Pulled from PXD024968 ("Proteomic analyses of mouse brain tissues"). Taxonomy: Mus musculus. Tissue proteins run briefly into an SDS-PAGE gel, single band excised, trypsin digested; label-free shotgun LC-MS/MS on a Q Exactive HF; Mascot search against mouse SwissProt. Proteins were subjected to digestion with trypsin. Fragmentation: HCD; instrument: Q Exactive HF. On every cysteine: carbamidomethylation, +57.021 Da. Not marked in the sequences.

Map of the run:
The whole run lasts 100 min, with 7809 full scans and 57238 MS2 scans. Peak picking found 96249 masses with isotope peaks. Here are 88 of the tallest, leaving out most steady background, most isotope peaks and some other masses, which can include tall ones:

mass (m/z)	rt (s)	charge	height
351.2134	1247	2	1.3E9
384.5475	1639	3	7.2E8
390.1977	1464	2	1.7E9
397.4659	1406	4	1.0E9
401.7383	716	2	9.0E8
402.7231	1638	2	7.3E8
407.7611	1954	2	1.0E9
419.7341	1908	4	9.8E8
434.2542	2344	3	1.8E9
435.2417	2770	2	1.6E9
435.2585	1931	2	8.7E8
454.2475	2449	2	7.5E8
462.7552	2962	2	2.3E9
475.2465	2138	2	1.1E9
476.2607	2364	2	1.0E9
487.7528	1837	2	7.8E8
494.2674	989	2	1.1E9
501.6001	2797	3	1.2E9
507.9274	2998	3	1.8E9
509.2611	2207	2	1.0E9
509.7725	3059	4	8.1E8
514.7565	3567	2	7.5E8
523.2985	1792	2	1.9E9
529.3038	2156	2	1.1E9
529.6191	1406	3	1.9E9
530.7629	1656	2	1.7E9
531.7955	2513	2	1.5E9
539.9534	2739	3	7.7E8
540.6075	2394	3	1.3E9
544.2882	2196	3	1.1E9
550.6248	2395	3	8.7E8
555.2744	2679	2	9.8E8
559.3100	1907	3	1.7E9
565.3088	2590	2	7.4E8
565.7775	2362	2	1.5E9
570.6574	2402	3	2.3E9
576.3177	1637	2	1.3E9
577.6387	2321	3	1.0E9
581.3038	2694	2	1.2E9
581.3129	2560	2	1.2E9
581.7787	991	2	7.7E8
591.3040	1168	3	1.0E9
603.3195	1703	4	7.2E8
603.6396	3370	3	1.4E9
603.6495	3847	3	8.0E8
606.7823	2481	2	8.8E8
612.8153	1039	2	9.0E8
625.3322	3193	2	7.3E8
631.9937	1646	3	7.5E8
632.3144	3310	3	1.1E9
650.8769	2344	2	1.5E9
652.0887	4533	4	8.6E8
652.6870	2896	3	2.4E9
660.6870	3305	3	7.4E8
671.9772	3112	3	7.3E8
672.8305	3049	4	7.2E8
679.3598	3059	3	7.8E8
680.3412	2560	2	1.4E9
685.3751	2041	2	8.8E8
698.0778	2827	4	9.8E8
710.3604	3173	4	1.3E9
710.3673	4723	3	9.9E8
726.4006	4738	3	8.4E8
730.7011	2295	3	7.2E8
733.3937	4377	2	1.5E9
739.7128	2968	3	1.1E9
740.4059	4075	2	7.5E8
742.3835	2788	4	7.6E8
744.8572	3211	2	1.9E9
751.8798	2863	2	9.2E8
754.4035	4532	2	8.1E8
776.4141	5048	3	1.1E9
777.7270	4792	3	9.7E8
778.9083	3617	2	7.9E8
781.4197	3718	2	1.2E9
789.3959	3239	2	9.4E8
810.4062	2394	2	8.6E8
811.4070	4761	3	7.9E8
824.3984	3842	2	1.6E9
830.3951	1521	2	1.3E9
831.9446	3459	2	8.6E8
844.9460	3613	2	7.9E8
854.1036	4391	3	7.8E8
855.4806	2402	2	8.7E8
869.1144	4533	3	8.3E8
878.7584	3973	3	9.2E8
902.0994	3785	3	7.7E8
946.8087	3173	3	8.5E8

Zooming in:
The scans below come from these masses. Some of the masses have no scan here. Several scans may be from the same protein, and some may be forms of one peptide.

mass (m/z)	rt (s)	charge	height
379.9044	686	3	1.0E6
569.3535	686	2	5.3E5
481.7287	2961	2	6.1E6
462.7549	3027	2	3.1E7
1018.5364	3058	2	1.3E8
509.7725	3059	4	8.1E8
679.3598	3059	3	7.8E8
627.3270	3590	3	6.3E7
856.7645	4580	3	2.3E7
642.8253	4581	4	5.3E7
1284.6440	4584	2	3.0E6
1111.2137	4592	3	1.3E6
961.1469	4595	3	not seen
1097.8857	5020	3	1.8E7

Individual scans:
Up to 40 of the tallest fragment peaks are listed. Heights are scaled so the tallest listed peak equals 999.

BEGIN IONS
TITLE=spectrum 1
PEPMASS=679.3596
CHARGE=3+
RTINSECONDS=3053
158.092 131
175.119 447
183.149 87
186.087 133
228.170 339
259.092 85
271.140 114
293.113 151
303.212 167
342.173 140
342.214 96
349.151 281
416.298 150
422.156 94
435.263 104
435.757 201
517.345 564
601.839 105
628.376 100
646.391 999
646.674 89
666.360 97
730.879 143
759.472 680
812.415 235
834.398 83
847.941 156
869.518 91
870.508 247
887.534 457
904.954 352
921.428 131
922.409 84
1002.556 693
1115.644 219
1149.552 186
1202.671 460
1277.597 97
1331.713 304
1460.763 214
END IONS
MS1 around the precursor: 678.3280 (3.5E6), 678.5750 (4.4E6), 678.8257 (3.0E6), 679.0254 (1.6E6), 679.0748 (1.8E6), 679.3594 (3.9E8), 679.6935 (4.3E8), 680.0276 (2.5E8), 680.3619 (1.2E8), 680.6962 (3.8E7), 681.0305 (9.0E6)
What each peak is: [(175.119, "y(1)"), (303.212, "y(2)"), (416.298, "y(3)"), (517.345, "y(4)"), (646.391, "y(5)"), (759.472, "y(6)"), (887.534, "y(7)"), (1002.556, "y(8)"), (1115.644, "y(9)"), (1202.671, "y(10)"), (601.839, "y(10)^2"), (1331.713, "y(11)"), (666.360, "y(11)^2"), (1460.763, "y(12)"), (730.879, "y(12)^2"), (812.415, "y(13)^2"), (847.941, "y(14)^2"), (904.954, "y(15)^2"), (228.170, "b(2)"), (342.214, "b(3)"), (834.398, "b(7)"), (921.428, "b(8)"), (1149.552, "b(10)"), (1277.597, "b(11)"), (158.092, "y(1)-NH3"), (628.376, "y(5)-H2O"), (869.518, "y(7)-H2O"), (870.508, "y(7)-NH3"), (435.263, "y(7)-H2O^2"), (435.757, "y(7)-NH3^2"), (186.087, "int(NA)"), (259.092, "int(EE)"), (293.113, "int(YE)"), (349.151, "int(NAY)"), (422.156, "int(YEE)")]
Best match: VKNAYEESLDQLETLKR
Match confidence: firm, 99%
From: Myosin-4 (Myh4, Q5SX39)

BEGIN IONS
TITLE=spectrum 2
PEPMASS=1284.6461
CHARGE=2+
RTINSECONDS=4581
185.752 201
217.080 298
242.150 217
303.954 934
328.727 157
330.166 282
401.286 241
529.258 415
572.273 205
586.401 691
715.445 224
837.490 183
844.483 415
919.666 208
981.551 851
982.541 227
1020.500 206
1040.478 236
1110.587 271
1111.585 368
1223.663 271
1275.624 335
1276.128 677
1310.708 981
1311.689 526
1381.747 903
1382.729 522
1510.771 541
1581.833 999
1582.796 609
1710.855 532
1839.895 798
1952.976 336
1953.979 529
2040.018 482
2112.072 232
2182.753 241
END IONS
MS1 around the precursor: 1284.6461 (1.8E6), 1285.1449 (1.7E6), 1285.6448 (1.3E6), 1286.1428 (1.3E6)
What each peak is: [(401.286, "y(3)"), (586.401, "y(5)"), (715.445, "y(6)"), (844.483, "y(7)"), (981.551, "y(8)"), (1110.587, "y(9)"), (1223.663, "y(10)"), (1310.708, "y(11)"), (1381.747, "y(12)"), (1510.771, "y(13)"), (1581.833, "y(14)"), (1710.855, "y(15)"), (1839.895, "y(16)"), (1952.976, "y(17)"), (2040.018, "y(18)"), (1020.500, "y(18)^2"), (217.080, "b(2)"), (330.166, "b(3)"), (529.258, "b(5)"), (1040.478, "b(10)-H2O"), (1275.624, "prec-H2O^2"), (1276.128, "prec-NH3^2"), (242.150, "int(LQ)"), (1111.585, "y(9) M+1"), (1953.979, "y(17) M+1")]
Best match: SELQASLEEAEASLEHEEGKILR
Match confidence: firm, 99%
From: Myosin-4 (Myh4, Q5SX39)

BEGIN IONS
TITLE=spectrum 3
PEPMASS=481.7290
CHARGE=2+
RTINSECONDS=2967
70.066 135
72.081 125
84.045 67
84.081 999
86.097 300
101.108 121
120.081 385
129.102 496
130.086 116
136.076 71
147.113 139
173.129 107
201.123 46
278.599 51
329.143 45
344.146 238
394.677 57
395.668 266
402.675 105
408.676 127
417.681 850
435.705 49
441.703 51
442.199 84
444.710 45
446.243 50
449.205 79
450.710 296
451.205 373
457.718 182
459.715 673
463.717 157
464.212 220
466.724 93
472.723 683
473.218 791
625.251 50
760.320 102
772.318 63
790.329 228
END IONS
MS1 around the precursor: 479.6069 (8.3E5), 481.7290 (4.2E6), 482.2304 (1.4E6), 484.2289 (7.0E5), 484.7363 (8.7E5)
What each peak is: no ion series assigned
Best match: no reliable match

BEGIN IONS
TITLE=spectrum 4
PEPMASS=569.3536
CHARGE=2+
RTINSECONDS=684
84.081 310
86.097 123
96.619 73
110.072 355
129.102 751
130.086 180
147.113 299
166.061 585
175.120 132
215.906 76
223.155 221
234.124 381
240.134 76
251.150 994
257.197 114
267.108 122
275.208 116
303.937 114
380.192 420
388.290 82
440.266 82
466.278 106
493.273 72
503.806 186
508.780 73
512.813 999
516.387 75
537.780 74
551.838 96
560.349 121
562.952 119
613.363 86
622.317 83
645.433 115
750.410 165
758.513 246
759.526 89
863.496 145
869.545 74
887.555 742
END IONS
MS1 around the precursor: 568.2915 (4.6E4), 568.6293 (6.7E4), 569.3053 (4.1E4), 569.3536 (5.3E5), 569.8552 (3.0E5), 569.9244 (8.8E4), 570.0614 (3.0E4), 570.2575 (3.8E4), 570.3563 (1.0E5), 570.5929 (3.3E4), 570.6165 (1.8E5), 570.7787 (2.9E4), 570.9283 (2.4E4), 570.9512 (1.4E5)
What each peak is: [(147.113, "y(1)"), (275.208, "y(2)"), (388.290, "y(3)"), (516.387, "y(4)"), (645.433, "y(5)"), (758.513, "y(6)"), (887.555, "y(7)"), (512.813, "y(8)^2"), (251.150, "b(2)"), (380.192, "b(3)"), (493.273, "b(4)"), (622.317, "b(5)"), (750.410, "b(6)"), (863.496, "b(7)"), (129.102, "y(1)-H2O"), (130.086, "y(1)-NH3"), (257.197, "y(2)-H2O"), (869.545, "y(7)-H2O"), (503.806, "y(8)-H2O^2"), (223.155, "a(2)"), (560.349, "prec-H2O^2"), (267.108, "int(HE)"), (84.081, "immonium K-NH3"), (86.097, "immonium L/I"), (110.072, "immonium H")]
Best match: IHELEKIKK
Match confidence: firm, 99%
From: Myosin-4 (Myh4, Q5SX39) (or a close relative)

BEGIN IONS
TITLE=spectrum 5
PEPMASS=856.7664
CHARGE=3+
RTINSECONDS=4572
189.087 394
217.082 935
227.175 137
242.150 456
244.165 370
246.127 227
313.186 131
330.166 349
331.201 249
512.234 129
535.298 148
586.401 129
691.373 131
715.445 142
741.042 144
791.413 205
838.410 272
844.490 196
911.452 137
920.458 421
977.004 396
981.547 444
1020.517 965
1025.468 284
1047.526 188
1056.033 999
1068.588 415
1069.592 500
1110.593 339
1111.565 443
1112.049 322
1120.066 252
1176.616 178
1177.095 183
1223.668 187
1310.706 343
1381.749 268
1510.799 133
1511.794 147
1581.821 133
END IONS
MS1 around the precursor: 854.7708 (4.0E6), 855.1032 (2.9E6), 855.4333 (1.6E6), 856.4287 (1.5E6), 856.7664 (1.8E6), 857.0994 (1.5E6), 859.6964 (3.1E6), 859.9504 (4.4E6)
Same neutral mass as scan 2, at another charge and at about the same time. The peaks in common include that scan's y(8), y(9), y(10), y(11), y(12), y(13), y(14) and y(18)^2.
What each peak is: [(586.401, "y(5)"), (715.445, "y(6)"), (844.490, "y(7)"), (981.547, "y(8)"), (1110.593, "y(9)"), (1223.668, "y(10)"), (1310.706, "y(11)"), (1381.749, "y(12)"), (691.373, "y(12)^2"), (1510.799, "y(13)"), (1581.821, "y(14)"), (791.413, "y(14)^2"), (920.458, "y(16)^2"), (977.004, "y(17)^2"), (1020.517, "y(18)^2"), (1056.033, "y(19)^2"), (1120.066, "y(20)^2"), (1176.616, "y(21)^2"), (217.082, "b(2)"), (330.166, "b(3)"), (911.452, "y(16)-H2O^2"), (1047.526, "y(19)-NH3^2"), (1111.565, "y(20)-NH3^2"), (512.234, "b(5)-NH3"), (189.087, "a(2)"), (227.175, "int(IL)"), (242.150, "int(LQ)"), (313.186, "int(LQA)"), (1511.794, "y(13) M+1")]
Best match: SELQASLEEAEASLEHEEGKILR
Match confidence: firm, 99%
From: Myosin-4 (Myh4, Q5SX39)

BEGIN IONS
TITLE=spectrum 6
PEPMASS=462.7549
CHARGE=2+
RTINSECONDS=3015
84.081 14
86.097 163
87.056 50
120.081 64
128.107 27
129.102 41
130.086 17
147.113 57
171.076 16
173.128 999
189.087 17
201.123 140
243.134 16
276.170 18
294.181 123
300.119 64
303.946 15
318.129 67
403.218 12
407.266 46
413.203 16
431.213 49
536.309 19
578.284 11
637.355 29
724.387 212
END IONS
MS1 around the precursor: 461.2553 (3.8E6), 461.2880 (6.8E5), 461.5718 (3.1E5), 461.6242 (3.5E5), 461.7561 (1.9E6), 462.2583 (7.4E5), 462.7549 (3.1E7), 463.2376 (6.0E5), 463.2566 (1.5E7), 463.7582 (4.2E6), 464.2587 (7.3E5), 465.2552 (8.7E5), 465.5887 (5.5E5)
What each peak is: [(147.113, "y(1)"), (294.181, "y(2)"), (407.266, "y(3)"), (536.309, "y(4)"), (637.355, "y(5)"), (724.387, "y(6)"), (201.123, "b(2)"), (129.102, "y(1)-H2O"), (130.086, "y(1)-NH3"), (276.170, "y(2)-H2O"), (173.128, "a(2)"), (171.076, "int(ST-H2O)"), (189.087, "int(ST)"), (243.134, "int(EL)"), (300.119, "int(STE-H2O)"), (318.129, "int(STE)"), (431.213, "int(LSTE)"), (84.081, "immonium K-NH3"), (86.097, "immonium L/I"), (120.081, "immonium F")]
Best match: SLSTELFK
Match confidence: tentative, 50%
Other possibilities: SLSTEIFK, tentative, 50%
These differ only by I and L, which have the same mass.
From: Myosin-4 (Myh4, Q5SX39) (or a close relative)

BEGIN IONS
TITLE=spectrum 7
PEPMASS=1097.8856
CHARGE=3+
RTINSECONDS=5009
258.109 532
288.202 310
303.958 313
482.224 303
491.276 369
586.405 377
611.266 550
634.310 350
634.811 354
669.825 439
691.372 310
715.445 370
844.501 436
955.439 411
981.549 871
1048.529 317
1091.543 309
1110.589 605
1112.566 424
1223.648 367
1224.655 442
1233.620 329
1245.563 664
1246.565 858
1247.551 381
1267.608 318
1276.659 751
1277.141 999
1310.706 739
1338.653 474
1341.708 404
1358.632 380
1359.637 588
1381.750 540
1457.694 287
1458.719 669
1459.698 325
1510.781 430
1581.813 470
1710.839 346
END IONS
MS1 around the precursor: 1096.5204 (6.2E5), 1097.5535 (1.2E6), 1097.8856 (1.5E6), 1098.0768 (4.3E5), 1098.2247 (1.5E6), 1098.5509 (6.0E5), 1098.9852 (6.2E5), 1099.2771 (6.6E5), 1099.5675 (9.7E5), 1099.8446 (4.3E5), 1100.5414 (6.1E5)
What each peak is: [(288.202, "y(2)"), (586.405, "y(5)"), (715.445, "y(6)"), (844.501, "y(7)"), (981.549, "y(8)"), (491.276, "y(8)^2"), (1110.589, "y(9)"), (1310.706, "y(11)"), (1381.750, "y(12)"), (691.372, "y(12)^2"), (1510.781, "y(13)"), (1581.813, "y(14)"), (1710.839, "b(15)"), (1091.543, "b(20)^2")]
Best match: QID[-18.0106]QEKSELQASLEEAEASLEHEEGKILR
Match confidence: speculative, 15%
Other possibilities: QIDQEKSELQAS[-18.0106]LEEAEASLEHEEGKILR, speculative, 10%; QIDQEKS[-18.0106]ELQASLEEAEASLEHEEGKILR, speculative, 10%
The peaks do not settle the modification site.
From: Myosin-4 (Myh4, Q5SX39), if the peptide is right

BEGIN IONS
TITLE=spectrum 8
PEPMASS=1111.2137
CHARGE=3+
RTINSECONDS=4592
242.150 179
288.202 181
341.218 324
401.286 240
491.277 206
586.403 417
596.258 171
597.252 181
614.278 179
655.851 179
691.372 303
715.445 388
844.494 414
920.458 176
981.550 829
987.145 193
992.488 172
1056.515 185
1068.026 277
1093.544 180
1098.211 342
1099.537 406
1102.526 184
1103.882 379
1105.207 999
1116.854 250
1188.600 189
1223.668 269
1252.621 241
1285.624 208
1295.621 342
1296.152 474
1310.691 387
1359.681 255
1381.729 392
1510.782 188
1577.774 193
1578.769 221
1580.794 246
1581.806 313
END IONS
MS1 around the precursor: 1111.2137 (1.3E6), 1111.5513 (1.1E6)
Compared with scan 2, this peptide measures about 763.34 Da heavier. The peaks in common include scan 2's y(6), y(7), y(8), y(10), y(11), y(12), y(13) and y(14).
What each peak is: [(288.202, "y(2)"), (401.286, "y(3)"), (586.403, "y(5)"), (715.445, "y(6)"), (844.494, "y(7)"), (981.550, "y(8)"), (491.277, "y(8)^2"), (1223.668, "y(10)"), (1310.691, "y(11)"), (655.851, "y(11)^2"), (1381.729, "y(12)"), (691.372, "y(12)^2"), (1510.782, "y(13)"), (1581.806, "y(14)"), (1295.621, "y(23)^2"), (1359.681, "y(24)^2"), (992.488, "y(26)^3"), (242.150, "b(2)"), (614.278, "b(5)"), (1093.544, "y(9)-NH3"), (596.258, "b(5)-H2O"), (597.252, "b(5)-NH3"), (1252.621, "b(11)-H2O"), (1102.526, "b(20)-H2O^2"), (1105.207, "prec-H2O^3")]
Best match: QIDQEKSELQASLEEAEASLEHEEGKILR, carrying a sodium ion in place of a proton (+21.982 Da) at an undetermined site
Match confidence: good, 90%
From: Myosin-4 (Myh4, Q5SX39)

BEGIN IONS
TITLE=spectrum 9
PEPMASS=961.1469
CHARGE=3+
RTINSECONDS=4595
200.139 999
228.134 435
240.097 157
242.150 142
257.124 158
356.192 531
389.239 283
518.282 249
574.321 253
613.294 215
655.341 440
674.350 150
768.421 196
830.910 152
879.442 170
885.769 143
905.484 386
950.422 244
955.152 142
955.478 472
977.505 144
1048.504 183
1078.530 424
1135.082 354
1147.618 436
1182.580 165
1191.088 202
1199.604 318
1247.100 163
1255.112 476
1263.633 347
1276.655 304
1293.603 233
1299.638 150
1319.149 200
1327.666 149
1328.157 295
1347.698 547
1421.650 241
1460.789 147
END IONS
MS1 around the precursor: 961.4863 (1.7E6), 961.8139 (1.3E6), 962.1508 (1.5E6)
What each peak is: [(389.239, "y(3)"), (518.282, "y(4)"), (655.341, "y(5)"), (768.421, "y(6)"), (905.484, "y(7)"), (1147.618, "y(10)"), (574.321, "y(10)^2"), (1276.655, "y(11)"), (1347.698, "y(12)"), (674.350, "y(12)^2"), (1460.789, "y(13)"), (1078.530, "y(19)^2"), (1135.082, "y(20)^2"), (1199.604, "y(21)^2"), (1263.633, "y(22)^2"), (1327.666, "y(23)^2"), (228.134, "b(2)"), (356.192, "b(3)"), (613.294, "b(5)"), (950.422, "b(8)"), (1293.603, "b(11)"), (1421.650, "b(12)"), (1182.580, "b(21)^2"), (1247.100, "b(22)^2"), (1191.088, "y(21)-NH3^2"), (1255.112, "y(22)-NH3^2"), (1319.149, "y(23)-NH3^2"), (1048.504, "b(19)-H2O^2"), (200.139, "a(2)"), (955.152, "prec-H2O^3"), (955.478, "prec-NH3^3"), (242.150, "int(LQ)"), (257.124, "int(QQ)"), (1328.157, "y(23)^2 M+1")]
Best match: NLQQEISDLTEQIAEGGKHIHELEK with a sodium ion in place of a proton (+21.982 Da) (unlocalised)
Match confidence: good, 90%
From: Myosin-4 (Myh4, Q5SX39) (or a close relative)

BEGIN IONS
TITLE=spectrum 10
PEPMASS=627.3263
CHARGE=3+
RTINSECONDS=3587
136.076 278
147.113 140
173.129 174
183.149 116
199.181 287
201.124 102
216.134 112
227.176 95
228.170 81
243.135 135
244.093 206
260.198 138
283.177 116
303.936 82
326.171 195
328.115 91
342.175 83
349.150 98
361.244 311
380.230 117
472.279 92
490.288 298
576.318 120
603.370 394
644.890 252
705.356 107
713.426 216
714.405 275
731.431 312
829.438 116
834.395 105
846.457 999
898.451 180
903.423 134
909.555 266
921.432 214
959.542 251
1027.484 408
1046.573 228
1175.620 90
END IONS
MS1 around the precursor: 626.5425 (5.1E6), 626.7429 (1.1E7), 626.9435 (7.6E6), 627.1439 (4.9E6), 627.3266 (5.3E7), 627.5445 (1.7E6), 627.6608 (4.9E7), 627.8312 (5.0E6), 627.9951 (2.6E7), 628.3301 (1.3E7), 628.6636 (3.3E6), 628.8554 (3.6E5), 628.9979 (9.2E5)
Compared with scan 1, the neutral mass is about 156.10 Da lighter. Recurring here: that scan's b(2), b(7) and b(8). Shifted by that mass: scan 1's y(2) to 147.113 (y(1) here), y(3) to 260.198 (y(2) here), y(4) to 361.244 (y(3) here), y(5) to 490.288 (y(4) here), y(6) to 603.370 (y(5) here).
What each peak is: [(147.113, "y(1)"), (260.198, "y(2)"), (361.244, "y(3)"), (490.288, "y(4)"), (603.370, "y(5)"), (731.431, "y(6)"), (846.457, "y(7)"), (959.542, "y(8)"), (1046.573, "y(9)"), (1175.620, "y(10)"), (228.170, "b(2)"), (576.318, "b(5)"), (705.356, "b(6)"), (834.395, "b(7)"), (921.432, "b(8)"), (472.279, "y(4)-H2O"), (713.426, "y(6)-H2O"), (714.405, "y(6)-NH3"), (829.438, "y(7)-NH3"), (903.423, "b(8)-H2O"), (173.129, "int(SL-CO)"), (201.124, "int(SL)"), (243.135, "int(LE)"), (244.093, "int(DQ)"), (349.150, "int(NAY)"), (136.076, "immonium Y")]
Best match: VKNAYEESLDQLETLK
Match confidence: firm, 99%
From: Myosin-4 (Myh4, Q5SX39)

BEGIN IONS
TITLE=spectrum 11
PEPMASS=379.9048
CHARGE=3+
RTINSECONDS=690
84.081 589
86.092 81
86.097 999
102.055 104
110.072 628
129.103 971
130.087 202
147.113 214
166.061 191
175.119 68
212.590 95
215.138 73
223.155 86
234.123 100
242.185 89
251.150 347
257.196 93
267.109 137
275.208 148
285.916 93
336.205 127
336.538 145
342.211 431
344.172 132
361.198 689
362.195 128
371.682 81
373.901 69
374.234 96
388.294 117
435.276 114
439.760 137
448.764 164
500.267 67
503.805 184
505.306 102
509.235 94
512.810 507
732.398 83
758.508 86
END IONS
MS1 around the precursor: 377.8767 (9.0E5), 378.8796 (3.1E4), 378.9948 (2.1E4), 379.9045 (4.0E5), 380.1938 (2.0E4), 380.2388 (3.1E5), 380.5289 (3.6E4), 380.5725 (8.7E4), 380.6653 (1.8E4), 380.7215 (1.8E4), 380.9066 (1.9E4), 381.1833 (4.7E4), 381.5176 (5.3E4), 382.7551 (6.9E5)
Same neutral mass as scan 4, at another charge and at about the same time. The peaks in common include that scan's b(2), y(1), y(2), y(3), y(6) and y(8)^2.
What each peak is: [(147.113, "y(1)"), (275.208, "y(2)"), (388.294, "y(3)"), (758.508, "y(6)"), (512.810, "y(8)^2"), (342.211, "y(8)^3"), (251.150, "b(2)"), (129.103, "y(1)-H2O"), (130.087, "y(1)-NH3"), (257.196, "y(2)-H2O"), (435.276, "y(7)-H2O^2"), (503.805, "y(8)-H2O^2"), (732.398, "b(6)-H2O"), (223.155, "a(2)"), (373.901, "prec-H2O^3"), (242.185, "int(KI)"), (267.109, "int(HE)"), (500.267, "int(ELEK)"), (509.235, "int(HELE)"), (84.081, "immonium K-NH3"), (86.097, "immonium L/I"), (102.055, "immonium E"), (110.072, "immonium H"), (374.234, "prec-H2O^3 M+1")]
Best match: IHELEKIKK
Match confidence: firm, 99%
From: Myosin-4 (Myh4, Q5SX39) (or a close relative)

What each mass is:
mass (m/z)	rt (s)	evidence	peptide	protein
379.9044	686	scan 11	IHELEKIKK	Myh4 (or a close relative)
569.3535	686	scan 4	IHELEKIKK	Myh4 (or a close relative)
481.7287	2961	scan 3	unassigned	-
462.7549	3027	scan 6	SLSTELFK (I or L uncertain)	Myh4 (or a close relative)
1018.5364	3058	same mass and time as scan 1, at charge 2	VKNAYEESLDQLETLKR	Myh4
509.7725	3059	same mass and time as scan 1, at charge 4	VKNAYEESLDQLETLKR	Myh4
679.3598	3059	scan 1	VKNAYEESLDQLETLKR	Myh4
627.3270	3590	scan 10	VKNAYEESLDQLETLK	Myh4
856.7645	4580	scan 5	SELQASLEEAEASLEHEEGKILR	Myh4
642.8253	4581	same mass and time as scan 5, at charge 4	SELQASLEEAEASLEHEEGKILR	Myh4
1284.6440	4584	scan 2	SELQASLEEAEASLEHEEGKILR	Myh4
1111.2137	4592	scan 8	QIDQEKSELQASLEEAEASLEHEEGKILR, carrying a sodium ion in place of a proton (+21.982 Da) at an undetermined site	Myh4
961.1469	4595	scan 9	NLQQEISDLTEQIAEGGKHIHELEK plus a sodium ion in place of a proton (+21.982 Da), site not determined	Myh4 (or a close relative)
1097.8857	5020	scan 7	QID[-18.0106]QEKSELQASLEEAEASLEHEEGKILR (only a guess)	Myh4, if the peptide is right

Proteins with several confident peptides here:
- Scans 1, 2, 4, 5, 6, 8, 9, 10 and 11: 7 peptides of Myosin-4 (Myh4, Q5SX39). These scans cover residues 1480-1504 and 1508-1564 of its 1939 residues. 3 of the peptides could also come from a close relative. Scan 7 may belong here too.